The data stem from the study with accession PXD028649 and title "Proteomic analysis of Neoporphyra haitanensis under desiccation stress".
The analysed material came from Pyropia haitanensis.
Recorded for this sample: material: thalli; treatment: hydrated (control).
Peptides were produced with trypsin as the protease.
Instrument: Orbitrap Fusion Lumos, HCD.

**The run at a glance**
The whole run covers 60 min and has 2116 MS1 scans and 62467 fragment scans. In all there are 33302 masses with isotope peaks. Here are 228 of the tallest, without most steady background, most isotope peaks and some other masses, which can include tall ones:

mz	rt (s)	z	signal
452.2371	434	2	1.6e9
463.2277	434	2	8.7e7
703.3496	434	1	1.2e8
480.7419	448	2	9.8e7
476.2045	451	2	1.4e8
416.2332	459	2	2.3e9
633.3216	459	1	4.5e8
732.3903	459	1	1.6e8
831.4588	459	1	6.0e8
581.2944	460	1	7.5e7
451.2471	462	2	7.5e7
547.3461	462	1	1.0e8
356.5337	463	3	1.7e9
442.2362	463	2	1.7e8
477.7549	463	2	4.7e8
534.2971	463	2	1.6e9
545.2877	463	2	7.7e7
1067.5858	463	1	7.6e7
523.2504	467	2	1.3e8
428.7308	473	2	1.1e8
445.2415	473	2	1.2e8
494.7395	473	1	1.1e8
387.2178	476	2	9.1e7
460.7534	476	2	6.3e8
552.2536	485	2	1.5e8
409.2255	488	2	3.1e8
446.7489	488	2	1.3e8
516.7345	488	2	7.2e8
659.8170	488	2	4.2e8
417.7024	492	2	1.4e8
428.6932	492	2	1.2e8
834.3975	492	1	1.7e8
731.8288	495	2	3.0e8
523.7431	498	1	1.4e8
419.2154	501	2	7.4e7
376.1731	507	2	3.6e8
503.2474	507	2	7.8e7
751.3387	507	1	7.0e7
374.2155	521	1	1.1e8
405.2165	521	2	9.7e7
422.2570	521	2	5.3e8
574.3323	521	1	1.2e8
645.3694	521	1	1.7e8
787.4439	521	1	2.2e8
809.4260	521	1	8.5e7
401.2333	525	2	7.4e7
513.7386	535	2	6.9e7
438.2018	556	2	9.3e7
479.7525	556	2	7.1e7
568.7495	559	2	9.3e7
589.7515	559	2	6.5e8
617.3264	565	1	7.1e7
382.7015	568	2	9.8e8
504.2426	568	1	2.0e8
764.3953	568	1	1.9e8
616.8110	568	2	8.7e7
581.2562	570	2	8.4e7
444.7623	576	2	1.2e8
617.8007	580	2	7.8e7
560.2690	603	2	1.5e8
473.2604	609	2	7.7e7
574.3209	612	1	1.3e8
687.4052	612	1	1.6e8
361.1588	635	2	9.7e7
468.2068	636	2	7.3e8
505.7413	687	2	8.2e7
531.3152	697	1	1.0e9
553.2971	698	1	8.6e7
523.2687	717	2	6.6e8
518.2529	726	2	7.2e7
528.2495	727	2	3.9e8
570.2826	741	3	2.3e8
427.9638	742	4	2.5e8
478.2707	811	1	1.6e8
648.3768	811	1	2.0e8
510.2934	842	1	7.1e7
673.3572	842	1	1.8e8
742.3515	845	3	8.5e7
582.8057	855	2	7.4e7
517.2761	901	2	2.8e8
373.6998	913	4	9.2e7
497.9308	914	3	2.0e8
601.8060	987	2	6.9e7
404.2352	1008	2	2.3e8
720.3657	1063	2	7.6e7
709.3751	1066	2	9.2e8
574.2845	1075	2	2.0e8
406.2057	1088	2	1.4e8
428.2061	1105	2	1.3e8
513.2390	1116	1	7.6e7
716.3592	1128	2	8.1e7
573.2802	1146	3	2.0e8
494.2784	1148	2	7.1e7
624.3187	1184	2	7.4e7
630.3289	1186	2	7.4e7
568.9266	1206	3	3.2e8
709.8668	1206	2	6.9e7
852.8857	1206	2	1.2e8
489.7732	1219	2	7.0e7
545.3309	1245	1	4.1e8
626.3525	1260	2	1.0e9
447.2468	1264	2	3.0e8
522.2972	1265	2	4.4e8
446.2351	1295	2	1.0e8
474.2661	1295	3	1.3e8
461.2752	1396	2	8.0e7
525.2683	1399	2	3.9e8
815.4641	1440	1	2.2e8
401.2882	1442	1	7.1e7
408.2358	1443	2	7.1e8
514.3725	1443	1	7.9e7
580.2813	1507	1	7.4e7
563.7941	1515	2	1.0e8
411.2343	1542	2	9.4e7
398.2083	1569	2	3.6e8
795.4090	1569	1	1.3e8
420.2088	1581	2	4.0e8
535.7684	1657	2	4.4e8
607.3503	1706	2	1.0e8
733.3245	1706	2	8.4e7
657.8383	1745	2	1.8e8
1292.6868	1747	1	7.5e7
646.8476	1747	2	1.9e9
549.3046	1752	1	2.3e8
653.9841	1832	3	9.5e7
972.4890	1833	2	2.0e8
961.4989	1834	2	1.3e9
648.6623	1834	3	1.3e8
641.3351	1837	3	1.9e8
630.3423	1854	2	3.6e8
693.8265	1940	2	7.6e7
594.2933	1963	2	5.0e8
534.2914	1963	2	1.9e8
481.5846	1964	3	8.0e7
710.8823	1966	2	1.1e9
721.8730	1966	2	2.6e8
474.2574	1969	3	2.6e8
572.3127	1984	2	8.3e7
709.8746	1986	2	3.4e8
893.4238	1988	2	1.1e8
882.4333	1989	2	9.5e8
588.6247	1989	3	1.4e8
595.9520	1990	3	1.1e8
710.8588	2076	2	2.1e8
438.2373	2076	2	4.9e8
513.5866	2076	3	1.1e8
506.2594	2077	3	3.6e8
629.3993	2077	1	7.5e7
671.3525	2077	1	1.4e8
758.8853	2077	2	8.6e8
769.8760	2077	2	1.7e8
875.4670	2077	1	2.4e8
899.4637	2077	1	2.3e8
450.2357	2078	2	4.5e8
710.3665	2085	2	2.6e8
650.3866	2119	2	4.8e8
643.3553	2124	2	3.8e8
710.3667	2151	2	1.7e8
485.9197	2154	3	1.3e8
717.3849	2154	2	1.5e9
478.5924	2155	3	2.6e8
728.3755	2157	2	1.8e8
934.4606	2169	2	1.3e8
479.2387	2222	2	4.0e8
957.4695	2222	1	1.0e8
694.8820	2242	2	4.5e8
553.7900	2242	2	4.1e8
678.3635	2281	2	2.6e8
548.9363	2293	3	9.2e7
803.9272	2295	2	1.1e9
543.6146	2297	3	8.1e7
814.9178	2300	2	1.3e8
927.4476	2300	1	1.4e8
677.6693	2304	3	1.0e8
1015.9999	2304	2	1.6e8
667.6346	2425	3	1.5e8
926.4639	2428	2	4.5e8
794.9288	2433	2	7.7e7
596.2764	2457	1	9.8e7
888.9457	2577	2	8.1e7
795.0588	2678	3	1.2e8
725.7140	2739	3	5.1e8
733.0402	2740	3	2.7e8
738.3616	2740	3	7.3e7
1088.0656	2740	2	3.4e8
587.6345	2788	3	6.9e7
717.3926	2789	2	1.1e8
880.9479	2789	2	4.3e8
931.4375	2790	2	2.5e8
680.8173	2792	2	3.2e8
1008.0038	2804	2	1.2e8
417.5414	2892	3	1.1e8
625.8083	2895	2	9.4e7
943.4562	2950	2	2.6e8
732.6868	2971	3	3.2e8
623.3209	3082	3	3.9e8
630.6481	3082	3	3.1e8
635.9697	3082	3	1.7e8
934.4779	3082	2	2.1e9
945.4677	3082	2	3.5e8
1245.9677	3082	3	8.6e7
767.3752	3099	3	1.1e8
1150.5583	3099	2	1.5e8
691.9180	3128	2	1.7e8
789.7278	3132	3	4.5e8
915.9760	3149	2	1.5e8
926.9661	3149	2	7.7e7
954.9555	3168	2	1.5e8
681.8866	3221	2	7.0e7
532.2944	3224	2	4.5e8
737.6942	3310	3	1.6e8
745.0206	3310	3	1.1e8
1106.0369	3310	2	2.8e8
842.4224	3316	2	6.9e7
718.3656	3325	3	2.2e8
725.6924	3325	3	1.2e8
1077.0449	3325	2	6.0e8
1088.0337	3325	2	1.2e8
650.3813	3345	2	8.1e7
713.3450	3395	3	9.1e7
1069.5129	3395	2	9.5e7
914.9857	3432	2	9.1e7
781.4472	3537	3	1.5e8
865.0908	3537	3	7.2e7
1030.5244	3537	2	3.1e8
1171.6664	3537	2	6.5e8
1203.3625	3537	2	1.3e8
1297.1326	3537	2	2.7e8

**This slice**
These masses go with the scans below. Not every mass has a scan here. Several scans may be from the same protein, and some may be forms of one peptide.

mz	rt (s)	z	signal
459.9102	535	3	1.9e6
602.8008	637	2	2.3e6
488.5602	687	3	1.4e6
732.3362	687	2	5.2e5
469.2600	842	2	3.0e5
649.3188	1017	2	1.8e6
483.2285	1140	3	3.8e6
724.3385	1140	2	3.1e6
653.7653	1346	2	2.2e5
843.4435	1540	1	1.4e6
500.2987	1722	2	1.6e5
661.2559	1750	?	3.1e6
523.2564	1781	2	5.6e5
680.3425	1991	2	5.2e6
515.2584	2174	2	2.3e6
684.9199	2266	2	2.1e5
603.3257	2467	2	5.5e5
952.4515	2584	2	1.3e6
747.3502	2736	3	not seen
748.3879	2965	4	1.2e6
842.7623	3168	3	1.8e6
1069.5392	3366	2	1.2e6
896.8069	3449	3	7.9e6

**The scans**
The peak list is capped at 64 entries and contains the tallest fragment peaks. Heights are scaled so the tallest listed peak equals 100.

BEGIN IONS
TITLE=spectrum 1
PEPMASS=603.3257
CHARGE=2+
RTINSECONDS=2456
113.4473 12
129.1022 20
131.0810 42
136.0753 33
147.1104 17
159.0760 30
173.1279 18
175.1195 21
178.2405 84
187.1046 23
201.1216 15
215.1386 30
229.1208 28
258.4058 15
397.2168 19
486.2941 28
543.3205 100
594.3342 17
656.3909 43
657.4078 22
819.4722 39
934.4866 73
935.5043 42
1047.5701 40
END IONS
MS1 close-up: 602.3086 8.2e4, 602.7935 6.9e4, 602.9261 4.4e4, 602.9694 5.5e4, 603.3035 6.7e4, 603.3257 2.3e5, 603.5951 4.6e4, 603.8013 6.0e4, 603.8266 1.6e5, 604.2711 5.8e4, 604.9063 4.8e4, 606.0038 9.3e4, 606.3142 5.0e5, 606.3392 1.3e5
ID: SALDYIGPLEK (confident, 99%)
Marked peaks: y1 (147.1104); y4 (486.2941); y5 (543.3205); y6 (656.3909); y7 (819.4722); y8 (934.4866); y9 (1047.5701); b2 (159.0760); y1-H2O (129.1022); a2 (131.0810); imm. Y (136.0753)

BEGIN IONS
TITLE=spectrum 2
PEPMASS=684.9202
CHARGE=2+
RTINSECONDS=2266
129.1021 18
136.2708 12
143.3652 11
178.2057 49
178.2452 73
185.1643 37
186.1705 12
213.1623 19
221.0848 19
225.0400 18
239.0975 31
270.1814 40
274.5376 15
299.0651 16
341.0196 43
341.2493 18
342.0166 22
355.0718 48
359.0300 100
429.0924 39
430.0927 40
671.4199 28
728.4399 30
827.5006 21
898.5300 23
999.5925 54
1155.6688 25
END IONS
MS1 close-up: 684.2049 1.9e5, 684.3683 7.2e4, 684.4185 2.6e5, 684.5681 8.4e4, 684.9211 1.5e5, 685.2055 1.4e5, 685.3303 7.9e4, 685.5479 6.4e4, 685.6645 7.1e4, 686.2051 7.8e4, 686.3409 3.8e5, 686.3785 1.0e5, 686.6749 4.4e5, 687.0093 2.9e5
ID: VLGVTAVGPTIAAAK via the M+1 peak (confident, 99%)
Marked peaks: y7 (671.4199); y8 (728.4399); y9 (827.5006); y10 (898.5300); y11 (999.5925); y13 (1155.6688); b2 (213.1623); b3 (270.1814); y1-H2O (129.1021); a2 (185.1643)

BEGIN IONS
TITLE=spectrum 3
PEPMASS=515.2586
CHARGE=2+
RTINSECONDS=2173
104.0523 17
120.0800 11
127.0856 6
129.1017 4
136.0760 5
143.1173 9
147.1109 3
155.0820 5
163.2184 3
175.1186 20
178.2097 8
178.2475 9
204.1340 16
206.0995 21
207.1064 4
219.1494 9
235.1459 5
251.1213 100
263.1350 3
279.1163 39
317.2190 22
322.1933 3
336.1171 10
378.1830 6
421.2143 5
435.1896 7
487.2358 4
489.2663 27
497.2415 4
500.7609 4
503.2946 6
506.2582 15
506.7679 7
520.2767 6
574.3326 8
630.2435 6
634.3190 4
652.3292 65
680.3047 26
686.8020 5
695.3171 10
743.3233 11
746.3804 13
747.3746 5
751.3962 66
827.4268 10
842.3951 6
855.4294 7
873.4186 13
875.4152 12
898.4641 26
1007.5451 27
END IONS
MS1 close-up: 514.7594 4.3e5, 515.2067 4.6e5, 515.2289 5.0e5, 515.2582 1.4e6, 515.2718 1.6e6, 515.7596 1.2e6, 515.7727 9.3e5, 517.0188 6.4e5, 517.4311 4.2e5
ID: MFVYGDLGK (confident, 99%)
Marked peaks: y1 (147.1109); y2 (204.1340); y3 (317.2190); y5 (489.2663); y6 (652.3292); y7 (751.3962); y8 (898.4641); b2 (279.1163); b3 (378.1830); y1-H2O (129.1017); y6-H2O (634.3190); a2 (251.1213); parent-H2O^2 (506.2582); internal YGD (336.1171); internal VYGD (435.1896); imm. M (104.0523); imm. F (120.0800); imm. Y (136.0760)

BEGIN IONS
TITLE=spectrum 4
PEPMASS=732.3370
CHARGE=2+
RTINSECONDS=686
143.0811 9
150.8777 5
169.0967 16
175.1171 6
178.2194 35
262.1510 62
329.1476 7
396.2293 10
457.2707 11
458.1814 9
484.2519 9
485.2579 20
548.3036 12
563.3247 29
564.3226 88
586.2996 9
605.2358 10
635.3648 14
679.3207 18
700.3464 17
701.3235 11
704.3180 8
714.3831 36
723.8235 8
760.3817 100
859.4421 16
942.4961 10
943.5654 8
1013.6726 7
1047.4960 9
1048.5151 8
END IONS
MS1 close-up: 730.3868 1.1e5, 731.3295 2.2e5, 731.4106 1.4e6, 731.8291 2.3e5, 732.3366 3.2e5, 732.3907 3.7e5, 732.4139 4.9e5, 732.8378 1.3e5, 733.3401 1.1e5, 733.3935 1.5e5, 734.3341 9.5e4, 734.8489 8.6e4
ID: AAADEM[+15.9949]VPDMNKR (confident, 99%)
Marked peaks: y1 (175.1171); y4 (548.3036); y6 (760.3817); y7 (859.4421); b2 (143.0811); b4 (329.1476); b5 (458.1814); parent-NH3^2 (723.8235)

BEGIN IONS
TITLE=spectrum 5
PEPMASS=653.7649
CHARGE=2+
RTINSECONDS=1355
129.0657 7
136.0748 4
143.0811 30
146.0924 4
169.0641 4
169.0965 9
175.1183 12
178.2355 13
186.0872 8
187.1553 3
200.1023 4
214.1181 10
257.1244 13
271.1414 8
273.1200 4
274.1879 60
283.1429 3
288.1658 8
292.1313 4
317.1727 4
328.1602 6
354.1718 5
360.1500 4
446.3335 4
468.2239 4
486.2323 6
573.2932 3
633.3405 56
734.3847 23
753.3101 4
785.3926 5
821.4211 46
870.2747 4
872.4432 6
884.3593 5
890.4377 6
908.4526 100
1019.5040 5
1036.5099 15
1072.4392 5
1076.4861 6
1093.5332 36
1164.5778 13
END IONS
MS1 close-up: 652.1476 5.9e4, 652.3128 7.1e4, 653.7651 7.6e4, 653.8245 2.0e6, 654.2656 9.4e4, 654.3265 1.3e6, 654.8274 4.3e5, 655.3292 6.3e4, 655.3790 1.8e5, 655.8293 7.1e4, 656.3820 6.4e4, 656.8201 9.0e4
ID: YAGMMQYDGDR (fairly confident, 90%)
Marked peaks: y1 (175.1183); y6 (753.3101); y7 (884.3593); y9 (1072.4392); b3 (292.1313); y2-NH3 (273.1200); imm. Y (136.0748)

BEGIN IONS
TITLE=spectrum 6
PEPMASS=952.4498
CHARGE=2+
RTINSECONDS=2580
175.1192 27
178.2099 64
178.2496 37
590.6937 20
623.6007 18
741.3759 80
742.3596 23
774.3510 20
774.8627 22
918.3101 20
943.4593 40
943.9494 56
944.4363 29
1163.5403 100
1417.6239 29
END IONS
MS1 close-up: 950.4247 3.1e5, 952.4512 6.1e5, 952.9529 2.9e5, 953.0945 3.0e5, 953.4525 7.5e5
ID: unassigned

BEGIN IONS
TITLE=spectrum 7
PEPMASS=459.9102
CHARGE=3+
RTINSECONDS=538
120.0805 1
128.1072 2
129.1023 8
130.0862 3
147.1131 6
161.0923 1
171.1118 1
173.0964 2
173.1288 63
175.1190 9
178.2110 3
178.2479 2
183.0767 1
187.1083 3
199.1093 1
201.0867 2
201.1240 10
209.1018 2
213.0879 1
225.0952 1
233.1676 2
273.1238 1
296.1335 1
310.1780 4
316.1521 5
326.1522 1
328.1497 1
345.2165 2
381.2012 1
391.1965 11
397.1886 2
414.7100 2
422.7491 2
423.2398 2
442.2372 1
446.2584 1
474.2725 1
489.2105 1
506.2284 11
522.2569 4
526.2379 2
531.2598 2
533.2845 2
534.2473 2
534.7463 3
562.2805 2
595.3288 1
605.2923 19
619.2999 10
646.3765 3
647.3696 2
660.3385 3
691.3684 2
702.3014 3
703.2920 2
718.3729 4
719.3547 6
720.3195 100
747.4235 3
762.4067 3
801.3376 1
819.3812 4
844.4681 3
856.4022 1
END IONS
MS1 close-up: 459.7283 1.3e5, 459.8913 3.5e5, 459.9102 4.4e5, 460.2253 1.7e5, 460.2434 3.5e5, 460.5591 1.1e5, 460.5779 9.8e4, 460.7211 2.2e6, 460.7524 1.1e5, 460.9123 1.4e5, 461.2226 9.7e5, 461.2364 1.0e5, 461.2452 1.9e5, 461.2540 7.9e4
ID: TSHAHPTLSEAVK (fairly confident, 90%)
Marked peaks: y1 (147.1131); y4 (446.2584); y5 (533.2845); y6 (646.3765); y7 (747.4235); y8 (844.4681); y8^2 (422.7491); y11^2 (595.3288); b3 (326.1522); b4 (397.1886); b5 (534.2473); b6^2 (316.1521); b10^2 (531.2598); y1-H2O (129.1023); y1-NH3 (130.0862); b10-H2O^2 (522.2569); a2 (161.0923)

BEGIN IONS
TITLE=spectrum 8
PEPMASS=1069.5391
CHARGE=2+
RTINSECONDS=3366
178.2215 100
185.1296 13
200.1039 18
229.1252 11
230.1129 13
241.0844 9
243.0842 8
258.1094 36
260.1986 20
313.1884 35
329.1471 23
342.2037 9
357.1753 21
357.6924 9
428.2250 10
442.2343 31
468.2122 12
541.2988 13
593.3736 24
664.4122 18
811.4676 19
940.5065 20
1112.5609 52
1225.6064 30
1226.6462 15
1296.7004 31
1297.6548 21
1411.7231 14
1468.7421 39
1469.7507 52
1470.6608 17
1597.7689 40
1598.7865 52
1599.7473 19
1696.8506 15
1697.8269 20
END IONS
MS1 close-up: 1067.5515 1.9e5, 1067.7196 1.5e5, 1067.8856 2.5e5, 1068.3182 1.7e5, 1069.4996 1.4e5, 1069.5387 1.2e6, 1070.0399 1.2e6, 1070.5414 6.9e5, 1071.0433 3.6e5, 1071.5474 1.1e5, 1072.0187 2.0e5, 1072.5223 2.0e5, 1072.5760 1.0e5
ID: LAQEVEGDALGDEFAGYILK (confident, 99%)
Marked peaks: y2 (260.1986); y5 (593.3736); y6 (664.4122); y7 (811.4676); y8 (940.5065); y10 (1112.5609); y12 (1296.7004); y13 (1411.7231); y14 (1468.7421); y15 (1597.7689); y16 (1696.8506); b2 (185.1296); b3 (313.1884); b4 (442.2343); b5 (541.2988); internal AQ (200.1039); internal QE-CO (230.1129); internal QE (258.1094); internal AQE (329.1471); y14+i (1469.7507)

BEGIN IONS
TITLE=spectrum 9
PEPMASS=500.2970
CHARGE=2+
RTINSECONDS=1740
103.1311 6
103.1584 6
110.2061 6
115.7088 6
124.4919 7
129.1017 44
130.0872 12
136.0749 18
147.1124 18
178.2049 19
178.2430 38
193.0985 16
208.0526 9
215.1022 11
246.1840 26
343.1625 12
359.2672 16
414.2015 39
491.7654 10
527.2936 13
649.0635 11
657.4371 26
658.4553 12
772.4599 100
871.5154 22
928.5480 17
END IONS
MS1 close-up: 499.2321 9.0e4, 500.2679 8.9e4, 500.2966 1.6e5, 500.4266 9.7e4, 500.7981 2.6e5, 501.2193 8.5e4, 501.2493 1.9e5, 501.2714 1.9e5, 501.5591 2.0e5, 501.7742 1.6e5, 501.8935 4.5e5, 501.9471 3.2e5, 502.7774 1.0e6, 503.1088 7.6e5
ID: AGVDNLAVIK (confident, 99%)
Marked peaks: y1 (147.1124); y3 (359.2672); y6 (657.4371); y7 (772.4599); y9 (928.5480); b4 (343.1625); y1-H2O (129.1017); y1-NH3 (130.0872); internal VD (215.1022); internal DNLA (414.2015)

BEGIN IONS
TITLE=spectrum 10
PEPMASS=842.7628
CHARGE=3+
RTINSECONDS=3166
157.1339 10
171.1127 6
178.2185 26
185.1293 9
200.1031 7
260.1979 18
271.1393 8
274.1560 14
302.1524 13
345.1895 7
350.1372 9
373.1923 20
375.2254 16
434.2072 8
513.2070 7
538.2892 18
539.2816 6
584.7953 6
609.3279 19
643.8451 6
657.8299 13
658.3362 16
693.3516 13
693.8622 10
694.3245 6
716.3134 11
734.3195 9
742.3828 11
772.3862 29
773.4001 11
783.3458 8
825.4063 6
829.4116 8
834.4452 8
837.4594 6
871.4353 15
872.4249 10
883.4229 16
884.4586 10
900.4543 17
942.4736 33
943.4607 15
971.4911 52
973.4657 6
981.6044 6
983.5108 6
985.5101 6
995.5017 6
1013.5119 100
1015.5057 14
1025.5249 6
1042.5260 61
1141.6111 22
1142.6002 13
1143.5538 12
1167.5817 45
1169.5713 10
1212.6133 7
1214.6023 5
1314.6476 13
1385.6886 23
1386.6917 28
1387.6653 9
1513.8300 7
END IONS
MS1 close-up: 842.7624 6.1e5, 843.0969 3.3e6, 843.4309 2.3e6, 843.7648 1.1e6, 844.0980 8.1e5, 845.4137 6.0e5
ID: ALLSYGHEAAPGFAVAAQYAYDLK (confident, 99%)
Marked peaks: y2 (260.1979); y3 (375.2254); y4 (538.2892); y5 (609.3279); y6 (772.3862); y7 (900.4543); y8 (971.4911); y9 (1042.5260); b2 (185.1293); b7 (742.3828); b8 (871.4353); b9 (942.4736); b10 (1013.5119); b12 (1167.5817); b13 (1314.6476); b13^2 (657.8299); b14 (1385.6886); b14^2 (693.3516); y7-NH3 (883.4229); b10-H2O (995.5017); a2 (157.1339); a10 (985.5101); internal AV (171.1127); internal AQ (200.1031); internal AAQ (271.1393); internal PGF (302.1524); internal AYD (350.1372); internal AAQY (434.2072); b13^2+i (658.3362); b14+i (1386.6917)

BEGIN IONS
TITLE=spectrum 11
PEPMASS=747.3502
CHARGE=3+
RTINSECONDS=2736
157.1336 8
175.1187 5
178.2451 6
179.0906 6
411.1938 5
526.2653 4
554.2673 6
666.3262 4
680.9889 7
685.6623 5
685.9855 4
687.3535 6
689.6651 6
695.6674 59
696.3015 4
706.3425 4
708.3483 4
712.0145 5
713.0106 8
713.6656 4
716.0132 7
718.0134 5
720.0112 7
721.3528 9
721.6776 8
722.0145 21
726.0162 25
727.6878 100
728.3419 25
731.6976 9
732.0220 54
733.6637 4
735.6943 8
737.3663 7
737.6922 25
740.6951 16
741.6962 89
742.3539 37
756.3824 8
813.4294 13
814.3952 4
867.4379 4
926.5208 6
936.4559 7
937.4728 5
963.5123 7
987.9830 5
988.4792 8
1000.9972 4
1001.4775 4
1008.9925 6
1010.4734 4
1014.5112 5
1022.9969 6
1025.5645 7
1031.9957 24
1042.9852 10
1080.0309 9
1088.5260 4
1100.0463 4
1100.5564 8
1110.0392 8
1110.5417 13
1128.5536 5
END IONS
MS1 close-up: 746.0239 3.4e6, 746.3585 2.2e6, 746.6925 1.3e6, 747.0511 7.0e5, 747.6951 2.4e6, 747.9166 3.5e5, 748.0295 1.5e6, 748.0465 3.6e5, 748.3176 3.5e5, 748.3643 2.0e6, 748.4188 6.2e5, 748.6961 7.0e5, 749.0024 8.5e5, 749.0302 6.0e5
ID: not identified

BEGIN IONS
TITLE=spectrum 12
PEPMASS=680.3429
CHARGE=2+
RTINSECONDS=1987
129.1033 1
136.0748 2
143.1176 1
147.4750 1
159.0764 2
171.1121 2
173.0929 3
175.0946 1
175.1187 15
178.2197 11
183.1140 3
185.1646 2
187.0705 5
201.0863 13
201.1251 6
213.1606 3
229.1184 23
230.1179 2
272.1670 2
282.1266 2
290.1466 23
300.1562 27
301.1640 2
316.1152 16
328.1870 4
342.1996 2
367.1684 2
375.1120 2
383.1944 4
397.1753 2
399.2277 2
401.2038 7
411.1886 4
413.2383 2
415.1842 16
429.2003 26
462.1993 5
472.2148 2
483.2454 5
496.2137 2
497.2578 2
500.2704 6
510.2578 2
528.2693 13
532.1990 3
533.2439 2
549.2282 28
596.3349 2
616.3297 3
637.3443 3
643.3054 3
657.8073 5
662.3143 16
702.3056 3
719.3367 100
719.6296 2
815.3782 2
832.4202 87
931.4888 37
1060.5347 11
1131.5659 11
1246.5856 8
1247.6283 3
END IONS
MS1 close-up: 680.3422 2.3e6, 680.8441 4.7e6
ID: LDAEVIGISGDDR (confident, 99%)
Marked peaks: y1 (175.1187); y2 (290.1466); y4 (462.1993); y5 (549.2282); y6 (662.3143); y7 (719.3367); y8 (832.4202); y9 (931.4888); y10 (1060.5347); y11 (1131.5659); y12 (1246.5856); b2 (229.1184); b3 (300.1562); b4 (429.2003); b5 (528.2693); y5-NH3 (532.1990); y7-NH3 (702.3056); b4-H2O (411.1886); b5-H2O (510.2578); a2 (201.1251); a4 (401.2038); a5 (500.2704); internal IG-CO (143.1176); internal DA-CO (159.0764); internal IG (171.1121); internal AE-CO (173.0929); internal VI-CO (185.1646); internal DA (187.0705); internal AE (201.0863); internal VI (213.1606); internal DAE (316.1152); internal EVIG (399.2277); internal AEVI (413.2383); internal DAEV (415.1842)

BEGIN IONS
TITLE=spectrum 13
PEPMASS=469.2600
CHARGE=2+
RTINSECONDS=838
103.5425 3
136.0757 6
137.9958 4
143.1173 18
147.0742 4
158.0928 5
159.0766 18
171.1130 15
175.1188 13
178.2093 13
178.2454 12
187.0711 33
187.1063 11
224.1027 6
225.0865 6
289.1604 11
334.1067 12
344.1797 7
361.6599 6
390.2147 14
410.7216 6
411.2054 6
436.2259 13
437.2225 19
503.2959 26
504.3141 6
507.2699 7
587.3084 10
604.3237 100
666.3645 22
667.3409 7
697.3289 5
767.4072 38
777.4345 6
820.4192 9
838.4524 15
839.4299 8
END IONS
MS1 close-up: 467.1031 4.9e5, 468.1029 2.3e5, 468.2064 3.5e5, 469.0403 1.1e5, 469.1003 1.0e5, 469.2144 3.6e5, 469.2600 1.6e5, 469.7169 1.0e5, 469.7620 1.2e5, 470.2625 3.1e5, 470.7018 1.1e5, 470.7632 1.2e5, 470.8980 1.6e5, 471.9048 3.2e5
ID: VATYLQSR (confident, 99%)
Marked peaks: y1 (175.1188); y3 (390.2147); y4 (503.2959); y5 (666.3645); y6 (767.4072); y7 (838.4524); b2 (171.1130); y1-NH3 (158.0928); y7-H2O (820.4192); y7-H2O^2 (410.7216); y7-NH3^2 (411.2054); a2 (143.1173); imm. Y (136.0757)

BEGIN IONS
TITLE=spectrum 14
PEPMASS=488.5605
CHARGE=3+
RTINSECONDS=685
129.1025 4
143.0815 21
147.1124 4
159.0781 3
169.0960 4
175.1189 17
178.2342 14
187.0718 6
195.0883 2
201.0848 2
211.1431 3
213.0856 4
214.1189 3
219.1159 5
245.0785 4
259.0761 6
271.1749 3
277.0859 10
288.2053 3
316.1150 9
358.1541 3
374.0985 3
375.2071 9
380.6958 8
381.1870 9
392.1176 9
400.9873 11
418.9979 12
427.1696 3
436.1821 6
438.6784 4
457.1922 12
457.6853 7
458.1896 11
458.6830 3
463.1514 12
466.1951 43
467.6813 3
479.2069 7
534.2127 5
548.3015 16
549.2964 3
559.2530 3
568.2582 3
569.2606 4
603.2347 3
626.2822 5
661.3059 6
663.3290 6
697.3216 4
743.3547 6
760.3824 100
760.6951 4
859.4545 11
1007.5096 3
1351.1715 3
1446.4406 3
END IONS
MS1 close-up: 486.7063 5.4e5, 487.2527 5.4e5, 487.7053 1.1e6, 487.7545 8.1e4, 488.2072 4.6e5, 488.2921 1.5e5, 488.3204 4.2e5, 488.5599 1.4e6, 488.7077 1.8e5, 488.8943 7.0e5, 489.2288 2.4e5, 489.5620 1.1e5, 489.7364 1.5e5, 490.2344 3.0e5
Same neutral mass as scan 4, at another charge and at about the same time. Shared peaks include that scan's b2, b5, y1, y4, y6 and y7.
ID: AAADEM[+15.9949]VPDMNKR (confident, 99%)
Marked peaks: y1 (175.1189); y4 (548.3015); y5 (663.3290); y6 (760.3824); y6^2 (380.6958); y7 (859.4545); y9^2 (568.2582); y11^2 (661.3059); b2 (143.0815); b3 (214.1189); b5 (458.1896); y6-NH3 (743.3547); y9-H2O^2 (559.2530); internal AD-CO (159.0781); internal AD (187.0718); internal DE (245.0785); internal EM[+15.9949]-H2O (259.0761); internal EM[+15.9949] (277.0859); internal ADE (316.1150); internal DEM[+15.9949] (392.1176); internal ADEM[+15.9949] (463.1514)

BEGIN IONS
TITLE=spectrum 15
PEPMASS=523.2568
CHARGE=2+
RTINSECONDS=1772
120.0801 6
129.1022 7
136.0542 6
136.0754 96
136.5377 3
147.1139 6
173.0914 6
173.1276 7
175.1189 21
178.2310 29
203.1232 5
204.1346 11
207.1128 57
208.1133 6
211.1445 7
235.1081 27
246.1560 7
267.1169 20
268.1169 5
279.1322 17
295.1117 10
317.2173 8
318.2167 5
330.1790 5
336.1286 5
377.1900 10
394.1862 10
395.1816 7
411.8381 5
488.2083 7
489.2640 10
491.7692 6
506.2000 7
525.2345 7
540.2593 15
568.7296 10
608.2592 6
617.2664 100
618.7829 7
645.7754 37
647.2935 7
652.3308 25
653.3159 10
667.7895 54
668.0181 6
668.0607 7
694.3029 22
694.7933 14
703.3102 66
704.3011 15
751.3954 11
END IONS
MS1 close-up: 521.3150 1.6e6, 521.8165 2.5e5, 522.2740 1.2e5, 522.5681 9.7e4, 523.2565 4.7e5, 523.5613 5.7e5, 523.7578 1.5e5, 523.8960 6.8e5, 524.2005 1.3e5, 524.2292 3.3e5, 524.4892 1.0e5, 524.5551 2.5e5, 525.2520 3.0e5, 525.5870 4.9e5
Against scan 3, this peptide measures about 16.00 Da heavier. Recurring here: that scan's y1, y2, y3, y5, y6 and y7. Shifted by that mass: scan 3's b2 to 295.1117, b3 to 394.1862.
ID: M[+15.9949]FVYGDLGK (confident, 99%)
Marked peaks: y1 (147.1139); y2 (204.1346); y3 (317.2173); y5 (489.2640); y6 (652.3308); y7 (751.3954); b2 (295.1117); b3 (394.1862); y1-H2O (129.1022); y4-NH3^2 (208.1133); b3-CH4SO (330.1790); a2 (267.1169); imm. F (120.0801); imm. Y (136.0754)

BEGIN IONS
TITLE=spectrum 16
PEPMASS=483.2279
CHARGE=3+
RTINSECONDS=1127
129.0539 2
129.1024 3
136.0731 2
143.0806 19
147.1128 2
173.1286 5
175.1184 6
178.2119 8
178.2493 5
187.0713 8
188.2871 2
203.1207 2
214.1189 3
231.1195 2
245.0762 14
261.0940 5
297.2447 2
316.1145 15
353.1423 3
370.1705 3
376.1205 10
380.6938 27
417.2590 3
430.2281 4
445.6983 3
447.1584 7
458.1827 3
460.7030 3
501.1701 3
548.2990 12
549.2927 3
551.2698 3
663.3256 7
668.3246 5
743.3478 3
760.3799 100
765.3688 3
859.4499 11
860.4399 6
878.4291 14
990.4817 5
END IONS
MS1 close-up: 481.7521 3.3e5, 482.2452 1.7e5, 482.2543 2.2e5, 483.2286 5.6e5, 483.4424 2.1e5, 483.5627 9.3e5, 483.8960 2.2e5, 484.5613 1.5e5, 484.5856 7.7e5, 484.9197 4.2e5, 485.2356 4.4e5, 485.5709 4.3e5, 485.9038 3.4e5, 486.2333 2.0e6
Against scan 4, the neutral mass is about 16.00 Da lighter. Recurring here: scan 4's b2, b5, y1, y4, y6 and y7.
ID: AAADEMVPDMNKR (confident, 99%)
Marked peaks: y1 (175.1184); y3 (417.2590); y4 (548.2990); y5 (663.3256); y6 (760.3799); y6^2 (380.6938); y7 (859.4499); y7^2 (430.2281); y8 (990.4817); b2 (143.0806); b3 (214.1189); b5 (458.1827); y6-NH3 (743.3478); y9-H2O^2 (551.2698); internal AD (187.0713); internal DE (245.0762); internal ADE (316.1145); internal DEM (376.1205); internal ADEM (447.1584)

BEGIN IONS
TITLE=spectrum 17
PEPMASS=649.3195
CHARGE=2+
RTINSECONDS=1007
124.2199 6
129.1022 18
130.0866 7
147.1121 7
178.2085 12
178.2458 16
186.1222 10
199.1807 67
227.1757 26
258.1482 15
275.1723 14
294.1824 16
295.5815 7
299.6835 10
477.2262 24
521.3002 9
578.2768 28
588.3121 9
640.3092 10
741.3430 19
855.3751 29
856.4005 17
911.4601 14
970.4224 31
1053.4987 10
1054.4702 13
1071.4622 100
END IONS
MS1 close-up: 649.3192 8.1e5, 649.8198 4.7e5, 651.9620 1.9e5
ID: LLTDNYTSDQK (confident, 99%)
Marked peaks: y1 (147.1121); y2 (275.1723); y4 (477.2262); y5 (578.2768); y6 (741.3430); y7 (855.3751); y8 (970.4224); y9 (1071.4622); b2 (227.1757); y1-H2O (129.1022); y1-NH3 (130.0866); y2-NH3 (258.1482); a2 (199.1807); parent-H2O^2 (640.3092)

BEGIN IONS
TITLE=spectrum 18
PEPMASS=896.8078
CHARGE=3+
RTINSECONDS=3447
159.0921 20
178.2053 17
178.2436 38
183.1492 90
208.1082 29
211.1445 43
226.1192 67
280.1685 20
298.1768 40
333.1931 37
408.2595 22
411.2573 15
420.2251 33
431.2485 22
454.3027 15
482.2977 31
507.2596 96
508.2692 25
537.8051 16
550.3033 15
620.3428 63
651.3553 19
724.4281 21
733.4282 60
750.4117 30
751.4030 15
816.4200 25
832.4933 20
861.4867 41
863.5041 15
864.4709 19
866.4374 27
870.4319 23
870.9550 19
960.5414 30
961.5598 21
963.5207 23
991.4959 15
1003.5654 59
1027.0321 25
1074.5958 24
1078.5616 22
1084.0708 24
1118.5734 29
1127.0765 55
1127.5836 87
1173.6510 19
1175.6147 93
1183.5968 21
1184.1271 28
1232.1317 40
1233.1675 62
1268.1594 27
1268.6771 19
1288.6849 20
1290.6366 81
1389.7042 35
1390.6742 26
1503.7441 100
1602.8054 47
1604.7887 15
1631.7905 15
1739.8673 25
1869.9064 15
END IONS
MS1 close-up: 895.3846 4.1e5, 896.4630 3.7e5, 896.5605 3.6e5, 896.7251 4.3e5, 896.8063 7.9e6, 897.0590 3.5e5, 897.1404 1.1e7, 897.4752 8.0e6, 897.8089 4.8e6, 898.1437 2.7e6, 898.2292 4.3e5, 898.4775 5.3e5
ID: GPAPLSLALEHVNVDGDGNVLLSSWK (confident, 99%)
Marked peaks: y2 (333.1931); y3 (420.2251); y4 (507.2596); y5 (620.3428); y6 (733.4282); y7 (832.4933); y9 (1003.5654); y10 (1118.5734); y11 (1175.6147); y12 (1290.6366); y13 (1389.7042); y14 (1503.7441); y15 (1602.8054); y16 (1739.8673); y16^2 (870.4319); y18^2 (991.4959); y19^2 (1027.0321); y21^2 (1127.0765); y23^2 (1232.1317); b3 (226.1192); b3-H2O (208.1082); internal PL-CO (183.1492); internal PL (211.1445); internal PLS-H2O (280.1685); internal PLS (298.1768); internal PLSLA (482.2977); imm. W (159.0921); y21^2+i (1127.5836)

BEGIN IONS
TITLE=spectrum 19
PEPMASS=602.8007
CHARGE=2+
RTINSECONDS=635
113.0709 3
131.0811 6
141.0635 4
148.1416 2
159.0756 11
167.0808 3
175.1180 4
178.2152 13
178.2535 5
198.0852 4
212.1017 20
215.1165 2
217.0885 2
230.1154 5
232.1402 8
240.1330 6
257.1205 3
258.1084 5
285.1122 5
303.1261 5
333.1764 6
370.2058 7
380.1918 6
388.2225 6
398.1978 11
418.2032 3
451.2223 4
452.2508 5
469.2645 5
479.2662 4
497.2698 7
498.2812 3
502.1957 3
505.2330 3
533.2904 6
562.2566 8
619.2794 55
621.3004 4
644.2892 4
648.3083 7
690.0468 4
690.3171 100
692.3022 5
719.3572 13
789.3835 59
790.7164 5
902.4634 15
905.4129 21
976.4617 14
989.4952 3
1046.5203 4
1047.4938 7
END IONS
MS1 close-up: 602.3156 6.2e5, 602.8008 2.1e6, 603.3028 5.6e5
ID: GTGSLVAGGSGEGR (confident, 99%)
Marked peaks: y1 (175.1180); y2 (232.1402); y4 (418.2032); y5 (505.2330); y6 (562.2566); y7 (619.2794); y8 (690.3171); y9 (789.3835); y10 (902.4634); y11 (989.4952); y12 (1046.5203); b2 (159.0756); b4 (303.1261); y2-NH3 (215.1165); b2-H2O (141.0635); b3-H2O (198.0852); b5-H2O (398.1978); b6-H2O (497.2698); a2 (131.0811)
Likely co-fragmented peptide: ASAADAADTVADK (2+, m/z 603.29): y3 (333.1764); y5 (533.2904); y7 (719.3572); y9 (905.4129); y10 (976.4617); y11 (1047.4938)

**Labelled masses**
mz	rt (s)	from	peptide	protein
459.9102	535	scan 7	TSHAHPTLSEAVK	Uncharacterized protein (A0ACC3CJ65)
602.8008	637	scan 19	GTGSLVAGGSGEGR	Uncharacterized protein (A0ACC3CJ65)
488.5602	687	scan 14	AAADEM[+15.9949]VPDMNKR	Uncharacterized protein (A0ACC3BJB2)
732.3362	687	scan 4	AAADEM[+15.9949]VPDMNKR	Uncharacterized protein (A0ACC3BJB2)
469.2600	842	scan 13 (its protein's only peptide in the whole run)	VATYLQSR	Uncharacterized protein (A0ACC3CBE3) (rests on one peptide)
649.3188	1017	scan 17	LLTDNYTSDQK	Uncharacterized protein (A0ACC3C2F2)
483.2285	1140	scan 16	AAADEMVPDMNKR	Uncharacterized protein (A0ACC3BJB2)
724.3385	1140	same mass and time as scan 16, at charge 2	AAADEMVPDMNKR	Uncharacterized protein (A0ACC3BJB2)
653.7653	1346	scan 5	YAGMMQYDGDR	Uncharacterized protein (A0ACC3C7Q0)
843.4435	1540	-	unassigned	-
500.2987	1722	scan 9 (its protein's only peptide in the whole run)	AGVDNLAVIK	Uncharacterized protein (A0ACC3C1R7) (rests on one peptide)
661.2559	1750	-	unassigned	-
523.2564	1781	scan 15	M[+15.9949]FVYGDLGK	Uncharacterized protein (A0ACC3C2F2)
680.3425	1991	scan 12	LDAEVIGISGDDR	Uncharacterized protein (A0ACC3CJ65)
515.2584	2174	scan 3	MFVYGDLGK	Uncharacterized protein (A0ACC3C2F2)
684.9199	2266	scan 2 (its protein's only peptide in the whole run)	VLGVTAVGPTIAAAK via the M+1 peak	Uncharacterized protein (A0ACC3C929) (rests on one peptide)
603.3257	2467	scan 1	SALDYIGPLEK	Uncharacterized protein (A0ACC3C7Q0)
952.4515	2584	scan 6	unassigned	-
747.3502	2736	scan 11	unassigned	-
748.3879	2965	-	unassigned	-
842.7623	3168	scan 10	ALLSYGHEAAPGFAVAAQYAYDLK	Uncharacterized protein (A0ACC3C2F2)
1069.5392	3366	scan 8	LAQEVEGDALGDEFAGYILK	Uncharacterized protein (A0ACC3C8E7)
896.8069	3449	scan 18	GPAPLSLALEHVNVDGDGNVLLSSWK	Uncharacterized protein (A0ACC3BJB2)

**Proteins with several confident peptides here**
- Scans 1 and 5: 2 peptides of Uncharacterized protein (I4F81_008770, A0ACC3C7Q0, Pyropia yezoensis). These scans cover residues 190-200 and 334-344 of its 588 residues.
- Scans 3, 10, 15 and 17: 3 peptides of Uncharacterized protein (I4F81_006862, A0ACC3C2F2, Pyropia yezoensis). These scans cover residues 1-9, 14-24 and 184-207 of its 276 residues.
- Scans 4, 14, 16 and 18: 2 peptides of Uncharacterized protein (I4F81_000658, A0ACC3BJB2, Pyropia yezoensis). These scans cover residues 129-141 and 266-291 of its 305 residues.
- Scans 7, 12 and 19: 3 peptides of Uncharacterized protein (I4F81_012605, A0ACC3CJ65, Pyropia yezoensis). These scans cover residues 130-142, 457-470 and 796-808 of its 821 residues.